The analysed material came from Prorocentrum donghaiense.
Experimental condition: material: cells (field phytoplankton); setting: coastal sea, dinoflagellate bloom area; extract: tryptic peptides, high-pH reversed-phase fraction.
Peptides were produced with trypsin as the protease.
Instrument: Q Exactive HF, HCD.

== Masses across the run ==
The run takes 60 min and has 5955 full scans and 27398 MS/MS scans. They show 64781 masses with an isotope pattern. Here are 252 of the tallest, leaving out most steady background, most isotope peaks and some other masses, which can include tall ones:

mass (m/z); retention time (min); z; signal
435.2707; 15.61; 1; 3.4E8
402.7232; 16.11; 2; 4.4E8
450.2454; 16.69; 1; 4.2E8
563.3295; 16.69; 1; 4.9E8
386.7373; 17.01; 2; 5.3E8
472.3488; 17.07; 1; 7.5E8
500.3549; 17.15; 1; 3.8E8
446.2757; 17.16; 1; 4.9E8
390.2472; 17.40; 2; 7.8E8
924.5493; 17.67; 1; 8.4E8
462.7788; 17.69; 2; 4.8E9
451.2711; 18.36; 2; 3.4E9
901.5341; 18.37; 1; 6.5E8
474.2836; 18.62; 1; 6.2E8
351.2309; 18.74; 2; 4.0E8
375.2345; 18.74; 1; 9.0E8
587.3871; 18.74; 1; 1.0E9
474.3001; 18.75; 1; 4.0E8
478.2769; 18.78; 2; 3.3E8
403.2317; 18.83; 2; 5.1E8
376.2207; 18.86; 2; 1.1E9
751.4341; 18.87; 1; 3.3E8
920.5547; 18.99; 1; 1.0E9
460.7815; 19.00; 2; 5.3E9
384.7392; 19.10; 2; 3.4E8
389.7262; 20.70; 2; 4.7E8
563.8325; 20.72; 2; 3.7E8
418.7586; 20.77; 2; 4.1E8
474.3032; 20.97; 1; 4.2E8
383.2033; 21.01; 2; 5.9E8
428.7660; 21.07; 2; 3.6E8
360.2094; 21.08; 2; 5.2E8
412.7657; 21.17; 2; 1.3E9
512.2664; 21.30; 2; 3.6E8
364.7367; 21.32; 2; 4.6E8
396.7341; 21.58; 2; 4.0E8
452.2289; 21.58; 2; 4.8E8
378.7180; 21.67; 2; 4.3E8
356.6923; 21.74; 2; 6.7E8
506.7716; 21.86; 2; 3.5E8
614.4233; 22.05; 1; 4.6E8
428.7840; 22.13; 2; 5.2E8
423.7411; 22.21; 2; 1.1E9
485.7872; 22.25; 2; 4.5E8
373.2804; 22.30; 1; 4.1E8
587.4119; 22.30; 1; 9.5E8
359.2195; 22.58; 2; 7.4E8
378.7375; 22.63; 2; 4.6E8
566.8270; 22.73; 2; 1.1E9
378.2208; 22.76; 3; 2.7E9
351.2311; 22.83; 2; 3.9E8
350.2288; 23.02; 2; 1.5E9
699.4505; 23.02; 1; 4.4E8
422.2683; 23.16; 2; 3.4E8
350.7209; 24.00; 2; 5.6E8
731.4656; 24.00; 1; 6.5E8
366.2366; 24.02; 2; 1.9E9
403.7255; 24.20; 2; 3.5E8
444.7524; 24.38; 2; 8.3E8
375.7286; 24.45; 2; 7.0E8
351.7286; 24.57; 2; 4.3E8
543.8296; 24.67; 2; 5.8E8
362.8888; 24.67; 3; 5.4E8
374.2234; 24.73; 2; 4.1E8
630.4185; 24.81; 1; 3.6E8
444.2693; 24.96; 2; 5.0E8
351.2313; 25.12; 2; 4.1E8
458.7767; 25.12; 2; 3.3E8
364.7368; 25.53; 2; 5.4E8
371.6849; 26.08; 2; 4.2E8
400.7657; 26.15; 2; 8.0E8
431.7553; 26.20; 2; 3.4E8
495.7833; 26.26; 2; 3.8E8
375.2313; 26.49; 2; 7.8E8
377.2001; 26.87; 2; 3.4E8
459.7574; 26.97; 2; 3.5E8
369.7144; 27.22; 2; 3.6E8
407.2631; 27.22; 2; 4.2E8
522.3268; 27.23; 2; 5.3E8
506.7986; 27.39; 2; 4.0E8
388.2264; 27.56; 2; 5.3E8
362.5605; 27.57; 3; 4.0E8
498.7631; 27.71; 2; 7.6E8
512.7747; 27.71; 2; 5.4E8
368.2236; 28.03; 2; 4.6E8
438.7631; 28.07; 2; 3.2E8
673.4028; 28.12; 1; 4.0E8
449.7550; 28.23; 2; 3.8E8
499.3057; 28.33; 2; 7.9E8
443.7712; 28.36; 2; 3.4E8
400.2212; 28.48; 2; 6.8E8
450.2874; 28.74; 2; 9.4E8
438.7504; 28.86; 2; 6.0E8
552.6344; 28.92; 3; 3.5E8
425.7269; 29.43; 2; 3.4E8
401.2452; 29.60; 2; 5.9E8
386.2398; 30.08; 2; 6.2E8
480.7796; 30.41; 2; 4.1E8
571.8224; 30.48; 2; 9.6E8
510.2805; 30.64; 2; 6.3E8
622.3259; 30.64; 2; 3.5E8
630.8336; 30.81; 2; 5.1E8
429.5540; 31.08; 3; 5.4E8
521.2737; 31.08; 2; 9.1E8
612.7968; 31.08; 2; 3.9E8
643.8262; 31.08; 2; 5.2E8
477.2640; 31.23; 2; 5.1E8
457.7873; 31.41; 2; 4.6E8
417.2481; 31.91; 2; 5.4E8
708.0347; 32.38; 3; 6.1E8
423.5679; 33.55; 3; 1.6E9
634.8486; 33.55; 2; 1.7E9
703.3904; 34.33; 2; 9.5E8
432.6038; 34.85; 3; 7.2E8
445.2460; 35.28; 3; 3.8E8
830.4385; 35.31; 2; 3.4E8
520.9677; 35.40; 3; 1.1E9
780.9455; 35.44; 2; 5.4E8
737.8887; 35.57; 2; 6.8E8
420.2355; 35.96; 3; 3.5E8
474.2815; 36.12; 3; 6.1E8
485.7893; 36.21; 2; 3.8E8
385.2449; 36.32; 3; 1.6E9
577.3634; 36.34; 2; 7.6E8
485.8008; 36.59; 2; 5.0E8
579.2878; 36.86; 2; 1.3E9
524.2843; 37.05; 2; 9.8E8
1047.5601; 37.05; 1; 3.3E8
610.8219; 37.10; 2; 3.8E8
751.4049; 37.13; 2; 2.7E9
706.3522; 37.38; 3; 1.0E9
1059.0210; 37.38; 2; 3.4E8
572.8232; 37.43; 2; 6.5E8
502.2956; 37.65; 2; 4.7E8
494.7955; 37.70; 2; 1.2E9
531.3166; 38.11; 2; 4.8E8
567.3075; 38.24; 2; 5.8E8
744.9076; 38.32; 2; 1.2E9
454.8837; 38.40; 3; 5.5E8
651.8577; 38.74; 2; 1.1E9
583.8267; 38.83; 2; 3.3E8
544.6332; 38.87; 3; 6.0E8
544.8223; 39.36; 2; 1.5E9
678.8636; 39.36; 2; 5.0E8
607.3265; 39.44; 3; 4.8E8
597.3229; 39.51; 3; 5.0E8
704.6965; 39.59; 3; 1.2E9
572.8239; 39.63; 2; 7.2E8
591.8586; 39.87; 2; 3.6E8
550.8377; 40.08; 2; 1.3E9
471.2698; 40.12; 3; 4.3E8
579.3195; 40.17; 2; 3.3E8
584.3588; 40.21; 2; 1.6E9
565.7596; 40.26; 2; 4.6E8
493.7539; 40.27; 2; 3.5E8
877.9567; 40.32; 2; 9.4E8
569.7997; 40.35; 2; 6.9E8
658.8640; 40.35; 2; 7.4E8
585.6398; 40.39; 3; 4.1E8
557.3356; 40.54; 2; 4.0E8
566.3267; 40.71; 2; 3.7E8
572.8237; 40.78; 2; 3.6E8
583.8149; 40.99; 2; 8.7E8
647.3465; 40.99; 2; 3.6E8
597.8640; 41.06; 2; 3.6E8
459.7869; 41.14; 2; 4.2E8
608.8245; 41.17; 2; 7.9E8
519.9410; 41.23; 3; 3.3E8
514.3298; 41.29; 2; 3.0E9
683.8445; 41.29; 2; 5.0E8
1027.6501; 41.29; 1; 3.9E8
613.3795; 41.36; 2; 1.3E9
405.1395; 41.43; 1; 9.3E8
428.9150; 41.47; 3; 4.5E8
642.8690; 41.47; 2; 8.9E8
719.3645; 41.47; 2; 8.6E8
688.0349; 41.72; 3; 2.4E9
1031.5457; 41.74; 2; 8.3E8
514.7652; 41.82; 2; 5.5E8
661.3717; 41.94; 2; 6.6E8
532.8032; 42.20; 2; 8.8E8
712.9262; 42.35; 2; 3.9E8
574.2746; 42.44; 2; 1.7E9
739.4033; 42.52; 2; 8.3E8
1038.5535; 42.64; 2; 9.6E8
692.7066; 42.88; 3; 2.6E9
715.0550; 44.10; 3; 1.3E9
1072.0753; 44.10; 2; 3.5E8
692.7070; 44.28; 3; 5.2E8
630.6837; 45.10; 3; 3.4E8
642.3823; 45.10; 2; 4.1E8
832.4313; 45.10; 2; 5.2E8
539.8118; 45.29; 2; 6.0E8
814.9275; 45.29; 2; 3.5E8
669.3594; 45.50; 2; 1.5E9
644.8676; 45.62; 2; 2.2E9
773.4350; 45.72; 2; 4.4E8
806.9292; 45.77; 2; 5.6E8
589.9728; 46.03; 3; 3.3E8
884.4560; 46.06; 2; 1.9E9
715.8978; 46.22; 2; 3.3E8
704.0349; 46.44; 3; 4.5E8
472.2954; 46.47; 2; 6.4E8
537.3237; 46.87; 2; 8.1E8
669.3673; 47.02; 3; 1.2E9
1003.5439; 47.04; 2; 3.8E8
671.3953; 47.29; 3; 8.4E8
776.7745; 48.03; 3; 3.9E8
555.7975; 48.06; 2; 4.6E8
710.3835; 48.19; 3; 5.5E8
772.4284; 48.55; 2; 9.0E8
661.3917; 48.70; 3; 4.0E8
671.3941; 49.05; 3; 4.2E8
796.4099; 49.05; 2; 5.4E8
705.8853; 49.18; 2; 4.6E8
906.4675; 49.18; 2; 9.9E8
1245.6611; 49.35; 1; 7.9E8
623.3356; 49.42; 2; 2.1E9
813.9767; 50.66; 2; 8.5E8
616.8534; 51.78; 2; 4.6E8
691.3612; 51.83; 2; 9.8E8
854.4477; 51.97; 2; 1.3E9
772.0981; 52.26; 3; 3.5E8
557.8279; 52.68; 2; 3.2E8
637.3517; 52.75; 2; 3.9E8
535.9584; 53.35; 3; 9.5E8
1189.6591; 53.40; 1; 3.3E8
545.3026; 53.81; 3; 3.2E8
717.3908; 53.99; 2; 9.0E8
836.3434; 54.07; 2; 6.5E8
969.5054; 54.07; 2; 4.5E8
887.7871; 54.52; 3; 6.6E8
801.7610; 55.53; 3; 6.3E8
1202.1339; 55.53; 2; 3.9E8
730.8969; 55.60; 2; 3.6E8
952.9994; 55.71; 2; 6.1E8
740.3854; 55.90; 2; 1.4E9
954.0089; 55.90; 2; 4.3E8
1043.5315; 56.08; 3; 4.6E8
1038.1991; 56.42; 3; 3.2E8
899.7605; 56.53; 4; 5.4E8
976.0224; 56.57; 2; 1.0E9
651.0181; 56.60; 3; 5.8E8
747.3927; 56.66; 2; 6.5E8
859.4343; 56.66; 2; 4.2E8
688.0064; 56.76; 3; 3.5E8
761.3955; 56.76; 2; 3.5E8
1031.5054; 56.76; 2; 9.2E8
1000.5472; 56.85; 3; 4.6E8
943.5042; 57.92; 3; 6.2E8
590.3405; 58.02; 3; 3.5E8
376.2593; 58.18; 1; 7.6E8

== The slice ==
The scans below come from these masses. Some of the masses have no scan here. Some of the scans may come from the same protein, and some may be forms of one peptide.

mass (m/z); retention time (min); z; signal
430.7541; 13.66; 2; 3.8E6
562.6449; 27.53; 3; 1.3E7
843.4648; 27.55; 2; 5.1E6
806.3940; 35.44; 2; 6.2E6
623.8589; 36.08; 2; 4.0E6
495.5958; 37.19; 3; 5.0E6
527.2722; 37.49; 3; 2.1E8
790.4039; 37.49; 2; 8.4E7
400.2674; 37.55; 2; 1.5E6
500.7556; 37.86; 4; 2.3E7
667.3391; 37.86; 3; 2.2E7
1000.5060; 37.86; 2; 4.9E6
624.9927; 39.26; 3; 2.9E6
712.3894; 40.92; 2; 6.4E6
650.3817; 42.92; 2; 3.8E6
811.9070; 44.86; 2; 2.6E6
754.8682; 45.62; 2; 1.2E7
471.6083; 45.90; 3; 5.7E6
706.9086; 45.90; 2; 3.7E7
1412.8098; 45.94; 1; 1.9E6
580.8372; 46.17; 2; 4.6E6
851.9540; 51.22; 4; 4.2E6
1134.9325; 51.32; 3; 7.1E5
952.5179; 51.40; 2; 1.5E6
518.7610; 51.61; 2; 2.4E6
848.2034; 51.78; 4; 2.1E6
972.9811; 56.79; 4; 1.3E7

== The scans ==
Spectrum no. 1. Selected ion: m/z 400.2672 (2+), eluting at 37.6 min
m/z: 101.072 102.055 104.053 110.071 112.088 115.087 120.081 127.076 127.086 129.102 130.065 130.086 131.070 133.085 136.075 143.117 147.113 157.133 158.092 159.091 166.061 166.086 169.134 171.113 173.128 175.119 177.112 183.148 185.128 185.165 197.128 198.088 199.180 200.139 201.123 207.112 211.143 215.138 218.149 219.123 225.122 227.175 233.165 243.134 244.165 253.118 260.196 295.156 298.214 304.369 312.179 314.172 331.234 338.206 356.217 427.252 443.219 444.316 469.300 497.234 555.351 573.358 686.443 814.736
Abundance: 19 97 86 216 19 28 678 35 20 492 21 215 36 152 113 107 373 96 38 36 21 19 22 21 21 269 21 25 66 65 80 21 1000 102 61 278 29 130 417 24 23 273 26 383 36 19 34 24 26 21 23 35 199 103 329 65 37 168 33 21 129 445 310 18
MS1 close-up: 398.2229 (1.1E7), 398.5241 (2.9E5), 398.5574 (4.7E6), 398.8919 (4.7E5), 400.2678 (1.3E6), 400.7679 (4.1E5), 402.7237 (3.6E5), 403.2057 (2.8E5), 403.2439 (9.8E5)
Labelled peaks:
y1+: 147.113
y2+: 260.196
y3+: 331.234
y4+: 444.316
y5+: 573.358
y6+: 686.443
b2+: 227.175
b3+: 356.217
b4+: 469.300
y1-H2O+: 129.102
y1-NH3+: 130.086
y5-H2O+: 555.351
b3-H2O+: 338.206
a2+: 199.180
internal IA-CO: 157.133
internal IA: 185.128
internal LE-CO: 215.138
internal LE-H2O: 225.122
internal LE: 243.134
internal IAI: 298.214
internal EIA: 314.172
internal LEIA: 427.252
Imm-E: 102.055
Proposed peptides:
#1 LLEIAIK (prob. 0.50)
#2 LLELALK (prob. 0.50)
Protein: Uncharacterized protein (PCOR1329_LOCUS29557, A0ABN9SHG9, Prorocentrum cordatum)

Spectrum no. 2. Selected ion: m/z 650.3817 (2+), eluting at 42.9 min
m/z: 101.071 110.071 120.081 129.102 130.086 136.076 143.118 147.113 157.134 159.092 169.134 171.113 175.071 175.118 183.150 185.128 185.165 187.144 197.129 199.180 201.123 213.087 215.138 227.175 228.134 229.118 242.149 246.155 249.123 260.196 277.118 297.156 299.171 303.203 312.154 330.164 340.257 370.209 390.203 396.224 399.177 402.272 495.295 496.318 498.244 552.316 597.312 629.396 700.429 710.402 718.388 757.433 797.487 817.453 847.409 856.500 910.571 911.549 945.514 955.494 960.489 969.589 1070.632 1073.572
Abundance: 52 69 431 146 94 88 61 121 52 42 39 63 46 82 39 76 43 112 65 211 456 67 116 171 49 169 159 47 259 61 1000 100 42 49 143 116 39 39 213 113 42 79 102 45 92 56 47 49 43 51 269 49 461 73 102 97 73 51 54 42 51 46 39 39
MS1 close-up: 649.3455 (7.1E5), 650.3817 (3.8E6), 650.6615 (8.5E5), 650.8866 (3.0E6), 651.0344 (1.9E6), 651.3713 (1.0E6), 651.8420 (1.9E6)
Labelled peaks:
y1+: 147.113
y2+: 260.196
y4+: 496.318
y6+: 757.433
y7+: 856.500
y8+: 969.589
y9+: 1070.632
b2+: 229.118
b3+: 330.164
y1-H2O+: 129.102
y1-NH3+: 130.086
b3-H2O+: 312.154
a2+: 201.123
internal NFH: 399.177
internal VNFH: 498.244
Imm-H: 110.071
Imm-F: 120.081
Proposed peptides:
#1 DLTLVNFHVLK selected as M+1 (prob. 0.99)
Protein: Sulfotransferase (PCOR1329_LOCUS32413, A0ABN9STB8, Prorocentrum cordatum)

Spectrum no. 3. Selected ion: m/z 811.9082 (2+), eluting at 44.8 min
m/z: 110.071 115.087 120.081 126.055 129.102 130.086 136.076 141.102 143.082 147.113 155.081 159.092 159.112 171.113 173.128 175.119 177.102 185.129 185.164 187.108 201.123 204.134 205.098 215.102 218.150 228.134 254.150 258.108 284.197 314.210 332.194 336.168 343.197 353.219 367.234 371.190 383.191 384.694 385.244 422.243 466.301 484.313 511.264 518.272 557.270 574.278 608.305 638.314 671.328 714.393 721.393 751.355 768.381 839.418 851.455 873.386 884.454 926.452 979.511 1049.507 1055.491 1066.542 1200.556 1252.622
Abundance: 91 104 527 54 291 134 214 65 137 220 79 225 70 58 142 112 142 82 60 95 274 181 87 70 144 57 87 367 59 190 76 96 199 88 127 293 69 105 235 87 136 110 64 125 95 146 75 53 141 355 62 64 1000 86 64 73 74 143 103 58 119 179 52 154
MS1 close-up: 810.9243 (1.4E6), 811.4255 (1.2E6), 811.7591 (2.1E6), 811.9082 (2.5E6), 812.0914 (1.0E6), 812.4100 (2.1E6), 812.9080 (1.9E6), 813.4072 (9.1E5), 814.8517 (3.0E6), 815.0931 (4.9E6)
Labelled peaks:
y1+: 147.113
y2+: 204.134
y3+: 332.194
y4+: 518.272
y6+: 714.393
y7+: 851.455
y9+: 979.511
y10+: 1066.542
y11+: 1252.622
b1+: 143.082
b2+: 258.108
b3+: 371.190
b4+: 557.270
y1-H2O+: 129.102
y1-NH3+: 130.086
y2-NH3+: 187.108
y10-NH3+: 1049.507
a1+: 115.087
a3+: 343.197
internal PVWQ: 511.264
Imm-H: 110.071
Imm-W: 159.092
Proposed peptides:
#1 [Carbamyl]-VDIWSGAHPVWQGK (prob. 0.90)
Protein: Large ribosomal subunit protein bL31c (PCOR1329_LOCUS4491, A0ABN9PS52, Prorocentrum cordatum)

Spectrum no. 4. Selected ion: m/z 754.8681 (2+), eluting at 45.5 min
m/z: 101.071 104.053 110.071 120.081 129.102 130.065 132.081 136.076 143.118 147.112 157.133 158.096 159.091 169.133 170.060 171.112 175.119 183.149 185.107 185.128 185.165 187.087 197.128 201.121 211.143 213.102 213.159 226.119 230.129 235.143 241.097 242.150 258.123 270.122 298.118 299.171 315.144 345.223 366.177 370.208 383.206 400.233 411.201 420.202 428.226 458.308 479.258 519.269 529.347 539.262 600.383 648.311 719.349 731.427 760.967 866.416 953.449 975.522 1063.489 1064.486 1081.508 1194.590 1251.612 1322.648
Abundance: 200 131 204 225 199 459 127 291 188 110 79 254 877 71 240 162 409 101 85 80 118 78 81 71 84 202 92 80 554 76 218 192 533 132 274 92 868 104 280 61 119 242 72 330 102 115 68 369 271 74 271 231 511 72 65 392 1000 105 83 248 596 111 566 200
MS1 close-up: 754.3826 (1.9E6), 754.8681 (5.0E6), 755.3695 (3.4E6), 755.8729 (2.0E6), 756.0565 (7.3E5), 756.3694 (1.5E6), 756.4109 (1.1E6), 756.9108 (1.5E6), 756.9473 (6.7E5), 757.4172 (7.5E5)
Labelled peaks:
y1+: 175.119
y4+: 420.202
y5+: 519.269
y6+: 648.311
y7+: 719.349
y8+: 866.416
y9+: 953.449
y10+: 1081.508
y11+: 1194.590
y12+: 1251.612
y13+: 1322.648
b2+: 258.123
b3+: 315.144
b4+: 428.226
y10-H2O+: 1063.489
y10-NH3+: 1064.486
b5-NH3+: 539.262
a2+: 230.129
a4+: 400.233
internal GL-CO: 143.118
internal GL: 171.112
internal LQ: 242.150
internal GLQ: 299.171
internal AGLQ: 370.208
Imm-Q: 101.071
Imm-M: 104.053
Imm-F: 120.081
Imm-W: 159.091
Proposed peptides:
#1 WAGLQSFAEVGGMR (prob. 0.99)
Protein: Uncharacterized protein (PCOR1329_LOCUS58430, A0ABN9VIR6, Prorocentrum cordatum)

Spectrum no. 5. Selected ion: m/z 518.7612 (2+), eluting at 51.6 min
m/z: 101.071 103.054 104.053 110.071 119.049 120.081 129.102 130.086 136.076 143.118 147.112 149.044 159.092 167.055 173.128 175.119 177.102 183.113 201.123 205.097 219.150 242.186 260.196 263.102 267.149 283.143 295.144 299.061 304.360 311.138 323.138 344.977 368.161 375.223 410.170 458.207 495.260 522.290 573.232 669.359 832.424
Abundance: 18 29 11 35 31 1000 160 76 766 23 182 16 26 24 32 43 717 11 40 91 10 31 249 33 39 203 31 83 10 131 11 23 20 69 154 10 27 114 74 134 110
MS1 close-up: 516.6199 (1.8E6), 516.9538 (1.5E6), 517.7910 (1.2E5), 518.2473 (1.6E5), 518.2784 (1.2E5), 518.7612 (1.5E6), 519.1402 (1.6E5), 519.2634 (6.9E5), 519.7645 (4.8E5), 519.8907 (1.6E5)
Labelled peaks:
y1+: 147.112
y2+: 260.196
y3+: 375.223
y4+: 522.290
y5+: 669.359
y6+: 832.424
b2+: 205.097
b3+: 368.161
y1-H2O+: 129.102
y1-NH3+: 130.086
y2-H2O+: 242.186
a2+: 177.102
internal FD: 263.102
internal FF-CO: 267.149
internal FY-CO: 283.143
internal FF: 295.144
internal FY: 311.138
internal FFD: 410.170
internal FYF: 458.207
internal YFFD: 573.232
Imm-F: 120.081
Imm-Y: 136.076
Proposed peptides:
#1 GFYFFDIK (prob. 0.99)
Protein: Ubiquitin-conjugating enzyme E2 Z (PCOR1329_LOCUS41254, A0ABN9TQ61, Prorocentrum cordatum)

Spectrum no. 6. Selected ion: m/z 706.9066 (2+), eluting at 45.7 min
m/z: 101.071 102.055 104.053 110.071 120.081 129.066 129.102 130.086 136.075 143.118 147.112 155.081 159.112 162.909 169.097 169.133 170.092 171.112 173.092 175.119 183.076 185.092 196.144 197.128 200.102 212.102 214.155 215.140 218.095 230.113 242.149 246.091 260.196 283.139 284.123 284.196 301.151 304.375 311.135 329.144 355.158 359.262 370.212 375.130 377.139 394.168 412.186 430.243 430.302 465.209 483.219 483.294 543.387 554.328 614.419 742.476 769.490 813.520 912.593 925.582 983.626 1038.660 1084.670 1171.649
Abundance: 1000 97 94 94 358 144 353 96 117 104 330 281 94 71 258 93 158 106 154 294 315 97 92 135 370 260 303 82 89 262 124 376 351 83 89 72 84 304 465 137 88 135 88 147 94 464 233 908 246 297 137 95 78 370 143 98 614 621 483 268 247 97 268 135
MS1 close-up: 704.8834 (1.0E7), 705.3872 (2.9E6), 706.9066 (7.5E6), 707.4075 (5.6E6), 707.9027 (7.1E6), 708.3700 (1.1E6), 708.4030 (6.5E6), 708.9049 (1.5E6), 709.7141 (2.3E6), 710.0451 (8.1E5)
Labelled peaks:
y1+: 147.112
y2+: 260.196
y3+: 359.262
y4+: 430.302
y5+: 543.387
y6+: 614.419
y7+: 742.476
y8+: 813.520
y9+: 912.593
y10+: 983.626
y11+: 1084.670
b3+: 329.144
y1-H2O+: 129.102
y1-NH3+: 130.086
b2-H2O+: 183.076
b3-H2O+: 311.135
b4-H2O+: 412.186
b5-H2O+: 483.219
a1+: 102.055
a2+: 173.092
a3+: 301.151
internal AVA: 242.149
internal LAV: 284.196
Imm-Q: 101.071
Proposed peptides:
#1 EAQTAVAQALAVLK (prob. 0.99)
Protein: Uncharacterized protein (PCOR1329_LOCUS69069, A0ABN9WQA5, Prorocentrum cordatum)

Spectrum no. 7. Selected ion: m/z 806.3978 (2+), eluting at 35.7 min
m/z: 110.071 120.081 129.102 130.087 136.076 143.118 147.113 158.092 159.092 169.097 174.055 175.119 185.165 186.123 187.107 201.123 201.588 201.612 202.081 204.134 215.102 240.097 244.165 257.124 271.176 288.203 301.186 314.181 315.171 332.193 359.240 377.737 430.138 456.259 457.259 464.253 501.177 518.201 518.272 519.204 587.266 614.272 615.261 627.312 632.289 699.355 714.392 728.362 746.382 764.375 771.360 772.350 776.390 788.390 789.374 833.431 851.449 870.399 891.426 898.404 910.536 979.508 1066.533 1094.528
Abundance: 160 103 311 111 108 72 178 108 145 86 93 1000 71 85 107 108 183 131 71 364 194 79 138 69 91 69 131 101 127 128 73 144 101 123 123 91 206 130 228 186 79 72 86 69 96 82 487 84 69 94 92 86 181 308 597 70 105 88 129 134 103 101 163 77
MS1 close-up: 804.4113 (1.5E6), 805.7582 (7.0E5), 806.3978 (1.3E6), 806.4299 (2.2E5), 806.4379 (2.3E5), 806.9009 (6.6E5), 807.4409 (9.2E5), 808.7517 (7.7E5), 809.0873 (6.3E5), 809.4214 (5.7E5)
Relative to scan 3, the neutral mass is about 11.02 Da lighter. Shared peaks include scan 3's y1+, y2+, y3+, y4+, y6+, y7+, y9+ and y10+.
Labelled peaks:
y1+: 147.113
y2+: 204.134
y3+: 332.193
y4+: 518.272
y6+: 714.392
y7+: 851.449
y9+: 979.508
y10+: 1066.533
y12++: 699.355
b2+: 215.102
b8+: 898.404
b10+: 1094.528
y1-H2O+: 129.102
y1-NH3+: 130.087
y2-H2O+: 186.123
y3-H2O+: 314.181
a2+: 187.107
Imm-H: 110.071
Imm-W: 159.092
Proposed peptides:
#1 VDIW[Dioxidation]SGAHPVWQGK (prob. 0.90)
Protein: Large ribosomal subunit protein bL31c (PCOR1329_LOCUS4491, A0ABN9PS52, Prorocentrum cordatum)

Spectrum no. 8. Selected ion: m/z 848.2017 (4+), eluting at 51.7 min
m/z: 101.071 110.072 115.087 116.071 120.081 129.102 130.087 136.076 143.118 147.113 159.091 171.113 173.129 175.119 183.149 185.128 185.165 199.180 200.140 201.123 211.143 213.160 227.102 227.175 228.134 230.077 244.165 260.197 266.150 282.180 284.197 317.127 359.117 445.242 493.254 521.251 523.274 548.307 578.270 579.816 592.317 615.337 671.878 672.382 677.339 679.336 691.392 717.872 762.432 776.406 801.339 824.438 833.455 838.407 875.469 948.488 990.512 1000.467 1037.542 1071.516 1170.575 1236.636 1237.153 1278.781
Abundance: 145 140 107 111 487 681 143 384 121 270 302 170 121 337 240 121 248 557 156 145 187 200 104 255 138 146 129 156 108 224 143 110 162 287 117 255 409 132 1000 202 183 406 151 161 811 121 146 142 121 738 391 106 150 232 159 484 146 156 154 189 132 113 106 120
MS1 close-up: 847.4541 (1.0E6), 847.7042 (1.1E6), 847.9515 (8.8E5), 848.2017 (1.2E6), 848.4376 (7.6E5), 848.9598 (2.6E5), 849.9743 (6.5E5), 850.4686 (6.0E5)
Labelled peaks:
y1+: 175.119
y4+: 521.251
y5+: 578.270
y6+: 677.339
y7+: 776.406
y8+: 875.469
y9+: 990.512
y16++: 838.407
b5+: 493.254
b6+: 592.317
b7+: 691.392
b8+: 762.432
b9+: 833.455
b10+: 948.488
b11++: 523.274
b12++: 579.816
b13++: 615.337
b14++: 671.878
internal VA-CO: 143.118
internal VA: 171.113
internal PL-CO: 183.149
internal LA: 185.128
internal LV-CO: 185.165
internal AK: 200.140
internal PL: 211.143
internal LV: 213.160
internal PLA: 282.180
internal ALV: 284.197
Imm-Q: 101.071
Imm-H: 110.072
Imm-F: 120.081
b14++ isotope: 672.382
Proposed peptides:
#1 NGAHLVVAADPLALVAAKPPSEFGADVVVGSMQR selected as M+3 (prob. 0.99)
Protein: glycine dehydrogenase (aminomethyl-transferring) (PCOR1329_LOCUS85462, A0ABN9YGG9, Prorocentrum cordatum)

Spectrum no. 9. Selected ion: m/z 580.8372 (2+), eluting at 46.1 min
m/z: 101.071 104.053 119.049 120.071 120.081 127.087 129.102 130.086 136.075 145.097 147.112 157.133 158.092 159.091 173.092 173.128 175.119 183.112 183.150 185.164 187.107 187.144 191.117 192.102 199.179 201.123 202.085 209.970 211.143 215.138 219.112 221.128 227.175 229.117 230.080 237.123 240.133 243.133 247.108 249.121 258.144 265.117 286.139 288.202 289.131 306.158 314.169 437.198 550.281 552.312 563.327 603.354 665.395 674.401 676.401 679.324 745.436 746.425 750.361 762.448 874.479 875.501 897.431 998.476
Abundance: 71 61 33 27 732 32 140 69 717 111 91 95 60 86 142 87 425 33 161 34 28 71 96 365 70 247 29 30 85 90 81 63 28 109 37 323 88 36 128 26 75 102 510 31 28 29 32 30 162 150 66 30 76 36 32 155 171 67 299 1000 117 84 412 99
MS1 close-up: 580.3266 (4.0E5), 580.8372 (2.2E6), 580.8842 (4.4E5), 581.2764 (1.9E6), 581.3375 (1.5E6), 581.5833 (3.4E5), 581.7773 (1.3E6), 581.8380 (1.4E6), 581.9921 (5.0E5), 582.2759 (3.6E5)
Labelled peaks:
y1+: 175.119
y2+: 288.202
y4+: 552.312
y5+: 665.395
y6+: 762.448
b3+: 286.139
y1-NH3+: 158.092
a3+: 258.144
Imm-Y: 136.075
Proposed peptides:
#1 GDLLPITYLR (prob. 0.85)
#2 something else (prob. 0.15)
Protein: Protein kinase domain-containing protein (PCOR1329_LOCUS66307, A0ABN9WDE1, Prorocentrum cordatum)

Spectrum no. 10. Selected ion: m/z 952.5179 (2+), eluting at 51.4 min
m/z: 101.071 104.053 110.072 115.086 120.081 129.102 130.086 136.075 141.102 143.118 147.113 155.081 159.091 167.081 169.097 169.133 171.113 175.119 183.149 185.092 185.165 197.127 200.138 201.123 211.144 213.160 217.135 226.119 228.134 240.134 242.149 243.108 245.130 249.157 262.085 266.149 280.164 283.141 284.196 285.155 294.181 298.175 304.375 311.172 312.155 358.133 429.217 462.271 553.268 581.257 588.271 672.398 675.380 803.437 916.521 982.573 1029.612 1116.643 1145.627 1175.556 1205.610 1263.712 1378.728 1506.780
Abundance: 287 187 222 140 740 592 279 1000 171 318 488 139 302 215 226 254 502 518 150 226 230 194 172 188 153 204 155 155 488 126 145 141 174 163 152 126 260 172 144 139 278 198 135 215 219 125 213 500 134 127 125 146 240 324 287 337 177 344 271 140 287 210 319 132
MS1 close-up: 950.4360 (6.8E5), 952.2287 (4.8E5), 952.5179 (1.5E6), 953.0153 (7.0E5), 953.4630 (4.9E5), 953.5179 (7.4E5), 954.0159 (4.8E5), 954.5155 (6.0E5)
Labelled peaks:
y1+: 175.119
y6+: 675.380
y7+: 803.437
y8+: 916.521
y9+: 1029.612
y10+: 1116.643
y11+: 1263.712
y12+: 1378.728
y14+: 1506.780
b2+: 171.113
b3+: 284.196
a2+: 143.118
internal NGA: 243.108
internal LNG: 285.155
internal NGAD: 358.133
Imm-Q: 101.071
Imm-F: 120.081
Proposed peptides:
#1 AVLNGADFSLLQTAQSLR (prob. 0.99)
Protein: Uncharacterized protein (PCOR1329_LOCUS11474, A0ABN9QFN4, Prorocentrum cordatum)

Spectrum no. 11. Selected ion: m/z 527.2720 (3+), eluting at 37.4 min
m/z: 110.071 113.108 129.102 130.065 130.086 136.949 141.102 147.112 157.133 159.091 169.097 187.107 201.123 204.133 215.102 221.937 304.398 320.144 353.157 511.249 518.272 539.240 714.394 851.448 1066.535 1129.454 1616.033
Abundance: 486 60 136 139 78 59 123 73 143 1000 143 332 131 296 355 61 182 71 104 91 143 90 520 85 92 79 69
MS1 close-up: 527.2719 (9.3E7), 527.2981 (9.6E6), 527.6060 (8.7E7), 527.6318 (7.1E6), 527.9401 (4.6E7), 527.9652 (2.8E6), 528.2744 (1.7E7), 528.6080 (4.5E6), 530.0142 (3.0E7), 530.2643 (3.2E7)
Compared with scan 7, this peptide measures about 31.99 Da lighter. Shared peaks include that scan's b2+, y1+, y2+, y4+, y6+, y7+ and y10+.
Labelled peaks:
y1+: 147.112
y2+: 204.133
y4+: 518.272
y6+: 714.394
y7+: 851.448
y10+: 1066.535
b2+: 215.102
y1-H2O+: 129.102
y1-NH3+: 130.086
a2+: 187.107
internal SGAH: 353.157
Imm-H: 110.071
Imm-W: 159.091
Proposed peptides:
#1 VDIWSGAHPVWQGK (prob. 0.99)
Protein: Large ribosomal subunit protein bL31c (PCOR1329_LOCUS4491, A0ABN9PS52, Prorocentrum cordatum)

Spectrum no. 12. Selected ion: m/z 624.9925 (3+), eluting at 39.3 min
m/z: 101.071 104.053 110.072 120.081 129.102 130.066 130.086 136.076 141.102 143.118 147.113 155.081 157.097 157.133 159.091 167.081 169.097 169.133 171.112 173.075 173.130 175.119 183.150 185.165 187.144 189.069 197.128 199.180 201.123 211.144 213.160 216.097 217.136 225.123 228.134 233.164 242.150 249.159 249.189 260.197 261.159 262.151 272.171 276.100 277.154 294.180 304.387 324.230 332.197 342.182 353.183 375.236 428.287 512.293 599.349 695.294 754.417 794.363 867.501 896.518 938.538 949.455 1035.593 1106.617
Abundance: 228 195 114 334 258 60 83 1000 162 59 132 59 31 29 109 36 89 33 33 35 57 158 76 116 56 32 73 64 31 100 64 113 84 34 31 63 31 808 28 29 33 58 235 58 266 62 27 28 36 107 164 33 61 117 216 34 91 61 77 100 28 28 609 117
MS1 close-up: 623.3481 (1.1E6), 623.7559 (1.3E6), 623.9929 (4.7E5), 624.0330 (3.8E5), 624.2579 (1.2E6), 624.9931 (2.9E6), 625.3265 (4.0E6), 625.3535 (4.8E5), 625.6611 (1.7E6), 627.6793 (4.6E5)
Labelled peaks:
y1+: 175.119
y2+: 262.151
y3+: 375.236
y4+: 512.293
y6+: 754.417
y7+: 867.501
y8+: 938.538
y9+: 1035.593
y10+: 1106.617
b2+: 277.154
a2+: 249.159
internal AP-CO: 141.102
internal AP: 169.097
internal LS-CO: 173.130
internal MG: 189.069
internal LS: 201.123
internal SQ: 216.097
internal MGS: 276.100
Imm-Q: 101.071
Imm-M: 104.053
Imm-H: 110.072
Imm-Y: 136.076
Proposed peptides:
#1 YLMGSSQAPALELHLSR (prob. 0.99)
Protein: Pseudouridine synthase RsuA/RluA-like domain-containing protein (PCOR1329_LOCUS40567, A0ABN9WAV6, Prorocentrum cordatum)

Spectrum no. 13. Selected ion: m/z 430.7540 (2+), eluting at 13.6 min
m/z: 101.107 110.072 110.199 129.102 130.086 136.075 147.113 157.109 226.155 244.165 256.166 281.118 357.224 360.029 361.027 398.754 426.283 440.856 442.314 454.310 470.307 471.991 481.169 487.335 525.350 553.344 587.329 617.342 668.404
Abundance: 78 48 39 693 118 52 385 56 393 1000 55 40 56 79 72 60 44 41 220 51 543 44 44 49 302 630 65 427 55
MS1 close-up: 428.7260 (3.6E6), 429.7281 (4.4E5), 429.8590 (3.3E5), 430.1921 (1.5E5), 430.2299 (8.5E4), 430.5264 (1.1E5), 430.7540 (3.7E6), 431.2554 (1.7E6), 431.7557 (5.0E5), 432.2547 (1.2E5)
Labelled peaks:
y1+: 147.113
y2+: 244.165
b3+: 357.224
b4+: 470.307
b5+: 617.342
y1-H2O+: 129.102
y1-NH3+: 130.086
y2-H2O+: 226.155
b5-CH4SO+: 553.344
a4+: 442.314
precursor-CH4SO++: 398.754
Imm-K: 101.107
Proposed peptides:
#1 RVTIM[Oxidation]PK (prob. 0.80)
#2 something else (prob. 0.20)
Protein: Histone H3 (PMIC02512_LOCUS4252, A0A7S2TDY7, Prorocentrum micans), if the peptide is right

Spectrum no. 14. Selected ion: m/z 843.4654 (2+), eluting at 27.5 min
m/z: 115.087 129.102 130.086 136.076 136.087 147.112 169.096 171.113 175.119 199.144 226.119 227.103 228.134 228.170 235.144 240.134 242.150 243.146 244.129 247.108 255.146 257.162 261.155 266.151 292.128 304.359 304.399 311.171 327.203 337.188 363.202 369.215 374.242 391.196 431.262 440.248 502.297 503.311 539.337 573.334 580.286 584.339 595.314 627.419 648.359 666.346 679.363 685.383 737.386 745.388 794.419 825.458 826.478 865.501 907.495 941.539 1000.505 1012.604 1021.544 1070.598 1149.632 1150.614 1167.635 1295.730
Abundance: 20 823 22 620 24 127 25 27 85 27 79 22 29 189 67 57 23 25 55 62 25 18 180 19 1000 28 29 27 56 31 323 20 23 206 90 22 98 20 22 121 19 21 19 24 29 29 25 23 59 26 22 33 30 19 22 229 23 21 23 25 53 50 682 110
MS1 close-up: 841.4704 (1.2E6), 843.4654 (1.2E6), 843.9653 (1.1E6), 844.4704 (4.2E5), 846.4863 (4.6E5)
Labelled peaks:
y1+: 147.112
y2+: 261.155
y3+: 374.242
y4+: 431.262
y5+: 502.297
y6+: 573.334
y10+: 941.539
y12+: 1167.635
y13+: 1295.730
b3+: 292.128
b4+: 391.196
b7+: 745.388
b10+: 1000.505
y1-H2O+: 129.102
y1-NH3+: 130.086
y2-H2O+: 243.146
y2-NH3+: 244.129
y9-H2O+: 826.478
y12-H2O+: 1149.632
y12-NH3+: 1150.614
a4+: 363.202
internal GL: 171.113
internal PE: 227.103
internal LN: 228.134
internal VK: 228.170
internal GLA: 242.150
internal PTGLA: 440.248
Imm-Y: 136.076
Proposed peptides:
#1 AGYVKPEPTGLAAGLNK (prob. 0.99)
Protein: 60S ribosomal protein L36 (PCOR1329_LOCUS79113, A0ABN9XRC4, Prorocentrum cordatum)

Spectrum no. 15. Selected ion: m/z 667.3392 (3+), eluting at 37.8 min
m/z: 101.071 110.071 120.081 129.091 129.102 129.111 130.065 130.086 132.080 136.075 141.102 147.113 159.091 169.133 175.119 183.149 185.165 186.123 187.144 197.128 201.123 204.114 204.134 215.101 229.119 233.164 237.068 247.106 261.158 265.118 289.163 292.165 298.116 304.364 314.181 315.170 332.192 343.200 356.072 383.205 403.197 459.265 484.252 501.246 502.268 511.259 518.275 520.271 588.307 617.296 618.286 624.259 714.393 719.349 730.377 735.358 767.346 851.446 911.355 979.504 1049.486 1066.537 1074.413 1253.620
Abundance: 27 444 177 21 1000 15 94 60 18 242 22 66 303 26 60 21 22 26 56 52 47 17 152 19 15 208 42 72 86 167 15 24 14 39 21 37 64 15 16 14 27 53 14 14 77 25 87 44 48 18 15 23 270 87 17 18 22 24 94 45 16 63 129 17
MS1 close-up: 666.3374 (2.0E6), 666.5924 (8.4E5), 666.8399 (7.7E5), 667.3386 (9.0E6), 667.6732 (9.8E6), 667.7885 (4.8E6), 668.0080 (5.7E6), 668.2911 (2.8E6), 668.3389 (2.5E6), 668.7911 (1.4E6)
Against scan 11, the neutral mass is about 420.20 Da heavier. Shared peaks include that scan's y1+, y2+, y4+, y6+, y7+ and y10+.
Labelled peaks:
y1+: 147.113
y2+: 204.134
y3+: 332.192
y4+: 518.275
y6+: 714.393
y7+: 851.446
y9+: 979.504
y10+: 1066.537
b4+: 520.271
b8++: 511.259
y1-H2O+: 129.102
y1-NH3+: 130.086
y2-H2O+: 186.123
y3-H2O+: 314.181
y3-NH3+: 315.170
y4-NH3+: 501.246
b3-H2O+: 403.197
b4-H2O+: 502.268
b5-H2O+: 617.296
b5-NH3+: 618.286
b6-H2O+: 730.377
a2+: 265.118
internal PV-CO: 169.133
internal PV: 197.128
internal DI-CO: 201.123
internal VD: 215.101
internal DI: 229.119
internal YK: 292.165
internal KVD: 343.200
internal PVW: 383.205
Imm-Q: 101.071
Imm-H: 110.071
Imm-Y: 136.075
Imm-W: 159.091
Proposed peptides:
#1 EYKVDIWSGAHPVWQGK (prob. 0.99)
Protein: Large ribosomal subunit protein bL31c (PCOR1329_LOCUS4491, A0ABN9PS52, Prorocentrum cordatum)

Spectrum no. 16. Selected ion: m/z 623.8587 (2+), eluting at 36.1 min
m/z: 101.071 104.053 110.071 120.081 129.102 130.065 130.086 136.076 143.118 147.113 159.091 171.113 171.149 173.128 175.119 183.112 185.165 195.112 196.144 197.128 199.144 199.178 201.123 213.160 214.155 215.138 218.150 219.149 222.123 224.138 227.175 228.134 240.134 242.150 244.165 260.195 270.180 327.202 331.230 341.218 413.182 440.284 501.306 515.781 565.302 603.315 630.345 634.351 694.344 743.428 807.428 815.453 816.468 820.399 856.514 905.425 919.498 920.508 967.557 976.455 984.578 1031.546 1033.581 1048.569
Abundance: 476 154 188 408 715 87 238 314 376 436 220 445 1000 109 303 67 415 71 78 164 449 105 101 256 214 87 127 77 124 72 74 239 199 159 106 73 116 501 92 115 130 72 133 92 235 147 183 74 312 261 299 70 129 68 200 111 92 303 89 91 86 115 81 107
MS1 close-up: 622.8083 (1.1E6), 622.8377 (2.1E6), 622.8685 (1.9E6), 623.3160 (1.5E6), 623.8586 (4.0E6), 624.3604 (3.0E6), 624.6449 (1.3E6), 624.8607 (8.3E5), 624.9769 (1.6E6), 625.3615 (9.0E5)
Labelled peaks:
y1+: 147.113
y2+: 218.150
y3+: 331.230
y5+: 565.302
y6+: 694.344
y7+: 807.428
y8+: 920.508
y9+: 1048.569
b2+: 199.144
b3+: 327.202
b4+: 440.284
y1-H2O+: 129.102
y1-NH3+: 130.086
y2-NH3+: 201.123
y5-CH4SO+: 501.306
y6-CH4SO+: 630.345
y7-CH4SO+: 743.428
y8-CH4SO+: 856.514
y9-NH3+: 1031.546
y9-H2O++: 515.781
a2+: 171.149
internal VQL: 341.218
Imm-Q: 101.071
Imm-M: 104.053
Proposed peptides:
#1 VVQLLESM[Oxidation]LAK (prob. 0.99)
Protein: Uncharacterized protein (PCOR1329_LOCUS69069, A0ABN9WQA5, Prorocentrum cordatum)

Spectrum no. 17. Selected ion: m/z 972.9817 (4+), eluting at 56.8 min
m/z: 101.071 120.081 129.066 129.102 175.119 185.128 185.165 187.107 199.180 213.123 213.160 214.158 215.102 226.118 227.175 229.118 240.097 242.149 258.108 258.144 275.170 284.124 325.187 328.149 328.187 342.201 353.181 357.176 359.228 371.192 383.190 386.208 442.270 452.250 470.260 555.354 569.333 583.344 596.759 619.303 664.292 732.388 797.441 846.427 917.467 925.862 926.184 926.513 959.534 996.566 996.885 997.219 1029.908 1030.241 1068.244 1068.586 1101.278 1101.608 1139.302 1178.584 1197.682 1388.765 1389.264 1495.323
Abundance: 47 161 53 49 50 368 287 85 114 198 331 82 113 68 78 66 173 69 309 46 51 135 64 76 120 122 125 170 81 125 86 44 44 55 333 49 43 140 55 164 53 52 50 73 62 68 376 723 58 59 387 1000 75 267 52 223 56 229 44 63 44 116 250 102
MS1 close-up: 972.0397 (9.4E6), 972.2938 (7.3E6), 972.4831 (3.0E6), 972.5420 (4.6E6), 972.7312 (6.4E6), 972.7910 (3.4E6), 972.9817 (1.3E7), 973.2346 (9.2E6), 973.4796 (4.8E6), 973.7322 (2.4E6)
Labelled peaks:
y2+: 275.170
y5+: 619.303
y6+: 732.388
y7+: 846.427
y8+: 917.467
y20++: 1178.584
b2+: 227.175
y1-H2O+: 129.102
y2-NH3+: 258.144
a2+: 199.180
Imm-Q: 101.071
Imm-F: 120.081
Proposed peptides:
#1 LLPTAGSYSPQSDTIFGILTQMKDEFEANLSQEQK selected as M+2 (prob. 0.55)
#2 something else (prob. 0.45)
Protein: Uncharacterized protein (PCOR1329_LOCUS5676, A0ABN9PWI0, Prorocentrum cordatum), if the peptide is right

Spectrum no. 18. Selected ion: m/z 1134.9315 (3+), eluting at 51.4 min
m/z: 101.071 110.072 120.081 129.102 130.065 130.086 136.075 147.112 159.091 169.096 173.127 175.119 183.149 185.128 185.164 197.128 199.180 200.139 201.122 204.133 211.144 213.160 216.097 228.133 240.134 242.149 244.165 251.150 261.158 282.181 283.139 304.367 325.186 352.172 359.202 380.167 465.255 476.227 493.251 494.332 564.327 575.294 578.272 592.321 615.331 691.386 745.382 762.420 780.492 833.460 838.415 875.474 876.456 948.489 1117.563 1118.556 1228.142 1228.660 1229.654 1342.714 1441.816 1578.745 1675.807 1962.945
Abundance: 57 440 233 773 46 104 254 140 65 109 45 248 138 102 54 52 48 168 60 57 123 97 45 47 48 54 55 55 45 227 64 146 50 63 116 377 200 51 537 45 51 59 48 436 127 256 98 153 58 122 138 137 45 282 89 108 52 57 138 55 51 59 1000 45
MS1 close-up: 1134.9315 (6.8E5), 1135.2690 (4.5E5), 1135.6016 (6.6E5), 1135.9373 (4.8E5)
Labelled peaks:
y1+: 175.119
y5+: 578.272
y8+: 875.474
y11+: 1118.556
y15+: 1578.745
y24++: 1228.142
b4+: 380.167
b5+: 493.251
b6+: 592.321
b7+: 691.386
b8+: 762.420
b9+: 833.460
b10+: 948.489
b13+: 1229.654
b13++: 615.331
b15+: 1441.816
b5-NH3+: 476.227
b6-NH3+: 575.294
a4+: 352.172
a5+: 465.255
a6+: 564.327
internal PL-CO: 183.149
internal LA: 185.128
internal LV-CO: 185.164
internal AK: 200.139
internal PL: 211.144
internal LV: 213.160
internal KP[Oxidation]: 242.149
internal HL: 251.150
internal PLA: 282.181
internal PLALV: 494.332
Imm-Q: 101.071
Imm-H: 110.072
Imm-F: 120.081
Proposed peptides:
#1 NGAHLVVAADPLALVAAKP[Oxidation]PSEFGADVVVGSMQR (prob. 0.65)
#2 NGAHLVVAADP[Oxidation]LALVAAKPPSEFGADVVVGSMQR (prob. 0.10)
#3 NGAHLVVAADPLALVAAKPP[Oxidation]SEFGADVVVGSMQR (prob. 0.10)
Protein: glycine dehydrogenase (aminomethyl-transferring) (PCOR1329_LOCUS85462, A0ABN9YGG9, Prorocentrum cordatum)

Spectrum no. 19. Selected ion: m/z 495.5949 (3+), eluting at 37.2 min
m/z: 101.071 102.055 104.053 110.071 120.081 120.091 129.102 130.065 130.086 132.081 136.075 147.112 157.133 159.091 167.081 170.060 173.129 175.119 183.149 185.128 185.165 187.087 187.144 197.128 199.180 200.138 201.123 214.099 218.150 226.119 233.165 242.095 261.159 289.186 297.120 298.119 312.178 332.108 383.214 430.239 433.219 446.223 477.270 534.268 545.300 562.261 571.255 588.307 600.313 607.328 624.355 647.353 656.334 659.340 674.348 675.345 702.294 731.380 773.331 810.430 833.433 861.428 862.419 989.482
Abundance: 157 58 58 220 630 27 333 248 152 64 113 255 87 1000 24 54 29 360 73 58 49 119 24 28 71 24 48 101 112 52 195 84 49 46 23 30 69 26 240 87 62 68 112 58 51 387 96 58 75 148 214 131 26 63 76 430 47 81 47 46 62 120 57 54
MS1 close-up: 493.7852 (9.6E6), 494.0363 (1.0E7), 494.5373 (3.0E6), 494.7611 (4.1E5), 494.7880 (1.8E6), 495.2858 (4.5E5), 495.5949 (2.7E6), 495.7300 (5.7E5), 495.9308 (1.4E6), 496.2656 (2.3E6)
Labelled peaks:
y1+: 175.119
y2+: 312.178
y3+: 383.214
y5+: 624.355
y6+: 810.430
b3+: 433.219
b4+: 562.261
b5+: 675.345
b6+: 861.428
b7+: 989.482
y5-NH3+: 607.328
a4+: 534.268
a5+: 647.353
a6+: 833.433
internal LA-CO: 157.133
internal LA: 185.128
Imm-Q: 101.071
Imm-E: 102.055
Imm-H: 110.071
Imm-F: 120.081
Imm-W: 159.091
Proposed peptides:
#1 RFEELWQLAHR (prob. 0.99)
Protein: FH2 domain-containing protein (PCOR1329_LOCUS31375, A0ABN9SPI5, Prorocentrum cordatum)

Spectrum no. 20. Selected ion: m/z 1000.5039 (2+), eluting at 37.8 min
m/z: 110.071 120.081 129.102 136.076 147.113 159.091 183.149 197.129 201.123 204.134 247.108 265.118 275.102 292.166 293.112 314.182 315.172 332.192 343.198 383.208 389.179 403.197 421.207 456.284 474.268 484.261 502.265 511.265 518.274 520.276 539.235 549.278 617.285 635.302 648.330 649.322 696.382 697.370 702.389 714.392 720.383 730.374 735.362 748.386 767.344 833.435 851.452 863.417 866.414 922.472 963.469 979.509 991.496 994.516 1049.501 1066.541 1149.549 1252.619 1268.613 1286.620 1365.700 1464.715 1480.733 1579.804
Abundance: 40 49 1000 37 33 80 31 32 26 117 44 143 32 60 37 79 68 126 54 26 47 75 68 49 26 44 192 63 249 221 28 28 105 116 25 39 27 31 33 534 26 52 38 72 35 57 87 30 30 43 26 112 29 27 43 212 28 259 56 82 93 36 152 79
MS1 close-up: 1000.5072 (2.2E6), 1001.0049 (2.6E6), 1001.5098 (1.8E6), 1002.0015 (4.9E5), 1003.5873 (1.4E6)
The same neutral mass as scan 15, at another charge and at about the same time. The peaks in common include scan 15's y1+, y2+, y3+, y4+, y6+, y7+, y9+ and y10+.
Labelled peaks:
y1+: 147.113
y2+: 204.134
y3+: 332.192
y4+: 518.274
y6+: 714.392
y7+: 851.452
y9+: 979.509
y10+: 1066.541
y11+: 1252.619
y12+: 1365.700
y13+: 1480.733
y14+: 1579.804
b2+: 293.112
b3+: 421.207
b4+: 520.276
b5+: 635.302
b6+: 748.386
b10+: 1149.549
b11+: 1286.620
y1-H2O+: 129.102
y3-H2O+: 314.182
y6-NH3+: 697.370
b2-H2O+: 275.102
b3-H2O+: 403.197
b4-H2O+: 502.265
b5-H2O+: 617.285
b6-H2O+: 730.374
b11-H2O+: 1268.613
b13-H2O+: 1464.715
a2+: 265.118
precursor-H2O++: 991.496
internal PV: 197.129
internal YK: 292.166
internal KVD: 343.198
internal PVW: 383.208
internal KVDI: 456.284
internal PVWQ: 511.265
Imm-H: 110.071
Imm-Y: 136.076
Imm-W: 159.091
Proposed peptides:
#1 EYKVDIWSGAHPVWQGK (prob. 0.99)
Protein: Large ribosomal subunit protein bL31c (PCOR1329_LOCUS4491, A0ABN9PS52, Prorocentrum cordatum)

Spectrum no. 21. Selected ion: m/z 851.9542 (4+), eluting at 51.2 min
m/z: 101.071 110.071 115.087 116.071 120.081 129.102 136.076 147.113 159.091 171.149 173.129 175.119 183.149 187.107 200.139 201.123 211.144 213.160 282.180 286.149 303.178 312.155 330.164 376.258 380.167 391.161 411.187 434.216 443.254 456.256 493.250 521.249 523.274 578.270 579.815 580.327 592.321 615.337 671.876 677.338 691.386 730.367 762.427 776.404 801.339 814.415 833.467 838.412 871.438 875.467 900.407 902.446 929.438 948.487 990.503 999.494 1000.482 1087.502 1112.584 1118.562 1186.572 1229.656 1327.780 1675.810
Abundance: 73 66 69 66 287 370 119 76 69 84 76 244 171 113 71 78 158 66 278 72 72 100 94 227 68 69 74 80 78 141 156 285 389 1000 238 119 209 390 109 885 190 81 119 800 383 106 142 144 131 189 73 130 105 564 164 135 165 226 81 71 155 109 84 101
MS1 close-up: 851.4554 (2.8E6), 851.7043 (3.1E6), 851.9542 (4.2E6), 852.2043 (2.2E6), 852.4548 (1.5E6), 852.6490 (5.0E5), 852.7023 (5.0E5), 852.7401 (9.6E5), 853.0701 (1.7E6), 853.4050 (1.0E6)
Labelled peaks:
y1+: 175.119
y2+: 303.178
y3+: 434.216
y4+: 521.249
y5+: 578.270
y6+: 677.338
y7+: 776.404
y8+: 875.467
y9+: 990.503
y11+: 1118.562
b4+: 380.167
b5+: 493.250
b6+: 592.321
b7+: 691.386
b8+: 762.427
b9+: 833.467
b10+: 948.487
b11++: 523.274
b12++: 579.815
b13+: 1229.656
b13++: 615.337
b14++: 671.876
y2-NH3+: 286.149
y6-H2O++: 330.164
internal PL-CO: 183.149
internal AK: 200.139
internal PL: 211.144
internal LV: 213.160
internal PLA: 282.180
internal FGAD: 391.161
Imm-Q: 101.071
Imm-H: 110.071
Imm-F: 120.081
Proposed peptides:
#1 NGAHLVVAADPLALVAAKP[Oxidation]PSEFGADVVVGSMQR selected as M+2 (prob. 0.50)
#2 NGAHLVVAADPLALVAAKPP[Oxidation]SEFGADVVVGSMQR selected as M+2 (prob. 0.50)
Protein: glycine dehydrogenase (aminomethyl-transferring) (PCOR1329_LOCUS85462, A0ABN9YGG9, Prorocentrum cordatum)

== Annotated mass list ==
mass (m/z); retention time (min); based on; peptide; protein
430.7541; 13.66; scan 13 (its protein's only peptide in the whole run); RVTIM[Oxidation]PK (uncertain); Histone H3 (A0A7S2TDY7), if the peptide is right (rests on one peptide)
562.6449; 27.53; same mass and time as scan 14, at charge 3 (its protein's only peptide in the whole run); AGYVKPEPTGLAAGLNK; 60S ribosomal protein L36 (A0ABN9XRC4) (rests on one peptide)
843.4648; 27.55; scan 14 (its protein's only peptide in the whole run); AGYVKPEPTGLAAGLNK; 60S ribosomal protein L36 (A0ABN9XRC4) (rests on one peptide)
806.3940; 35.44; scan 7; VDIW[Dioxidation]SGAHPVWQGK; Large ribosomal subunit protein bL31c (A0ABN9PS52)
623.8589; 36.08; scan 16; VVQLLESM[Oxidation]LAK; Uncharacterized protein (A0ABN9WQA5)
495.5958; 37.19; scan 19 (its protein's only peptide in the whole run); RFEELWQLAHR; FH2 domain-containing protein (A0ABN9SPI5) (rests on one peptide)
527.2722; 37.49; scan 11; VDIWSGAHPVWQGK; Large ribosomal subunit protein bL31c (A0ABN9PS52)
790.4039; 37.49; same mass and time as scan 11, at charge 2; VDIWSGAHPVWQGK; Large ribosomal subunit protein bL31c (A0ABN9PS52)
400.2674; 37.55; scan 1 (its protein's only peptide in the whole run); LLEIAIK (I or L uncertain); Uncharacterized protein (A0ABN9SHG9) (rests on one peptide)
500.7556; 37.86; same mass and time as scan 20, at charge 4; EYKVDIWSGAHPVWQGK; Large ribosomal subunit protein bL31c (A0ABN9PS52)
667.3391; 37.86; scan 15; EYKVDIWSGAHPVWQGK; Large ribosomal subunit protein bL31c (A0ABN9PS52)
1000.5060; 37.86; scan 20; EYKVDIWSGAHPVWQGK; Large ribosomal subunit protein bL31c (A0ABN9PS52)
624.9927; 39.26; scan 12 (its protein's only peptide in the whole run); YLMGSSQAPALELHLSR; Pseudouridine synthase RsuA/RluA-like domain-containing protein (A0ABN9WAV6) (rests on one peptide)
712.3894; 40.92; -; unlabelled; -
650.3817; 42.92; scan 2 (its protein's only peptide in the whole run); DLTLVNFHVLK selected as M+1; Sulfotransferase (A0ABN9STB8) (rests on one peptide)
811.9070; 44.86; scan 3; [Carbamyl]-VDIWSGAHPVWQGK; Large ribosomal subunit protein bL31c (A0ABN9PS52)
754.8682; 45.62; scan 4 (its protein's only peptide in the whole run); WAGLQSFAEVGGMR; Uncharacterized protein (A0ABN9VIR6) (rests on one peptide)
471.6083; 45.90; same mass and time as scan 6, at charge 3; EAQTAVAQALAVLK; Uncharacterized protein (A0ABN9WQA5)
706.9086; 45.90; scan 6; EAQTAVAQALAVLK; Uncharacterized protein (A0ABN9WQA5)
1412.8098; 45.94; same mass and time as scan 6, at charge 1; EAQTAVAQALAVLK; Uncharacterized protein (A0ABN9WQA5)
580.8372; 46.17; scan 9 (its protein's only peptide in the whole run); GDLLPITYLR; Protein kinase domain-containing protein (A0ABN9WDE1) (rests on one peptide)
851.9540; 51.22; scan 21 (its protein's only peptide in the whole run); NGAHLVVAADPLALVAAKP[Oxidation]PSEFGADVVVGSMQR selected as M+2 (site uncertain); glycine dehydrogenase (aminomethyl-transferring) (A0ABN9YGG9) (rests on one peptide)
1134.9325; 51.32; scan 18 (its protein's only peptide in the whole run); NGAHLVVAADPLALVAAKP[Oxidation]PSEFGADVVVGSMQR (site uncertain); glycine dehydrogenase (aminomethyl-transferring) (A0ABN9YGG9) (rests on one peptide)
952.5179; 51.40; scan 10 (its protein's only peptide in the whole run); AVLNGADFSLLQTAQSLR; Uncharacterized protein (A0ABN9QFN4) (rests on one peptide)
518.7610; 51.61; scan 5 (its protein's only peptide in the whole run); GFYFFDIK; Ubiquitin-conjugating enzyme E2 Z (A0ABN9TQ61) (rests on one peptide)
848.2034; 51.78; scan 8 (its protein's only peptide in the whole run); NGAHLVVAADPLALVAAKPPSEFGADVVVGSMQR selected as M+3; glycine dehydrogenase (aminomethyl-transferring) (A0ABN9YGG9) (rests on one peptide)
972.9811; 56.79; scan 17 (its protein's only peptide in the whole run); LLPTAGSYSPQSDTIFGILTQMKDEFEANLSQEQK selected as M+2 (uncertain); Uncharacterized protein (A0ABN9PWI0), if the peptide is right (rests on one peptide)

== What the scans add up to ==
- Scans 3, 7, 11, 15 and 20: 2 peptides of Large ribosomal subunit protein bL31c (PCOR1329_LOCUS4491, A0ABN9PS52, Prorocentrum cordatum). These scans cover residues 118-134 of its 188 residues.
- Scans 6 and 16: 2 peptides of Uncharacterized protein (PCOR1329_LOCUS69069, A0ABN9WQA5, Prorocentrum cordatum). These scans cover residues 46-56 and 521-534 of its 699 residues.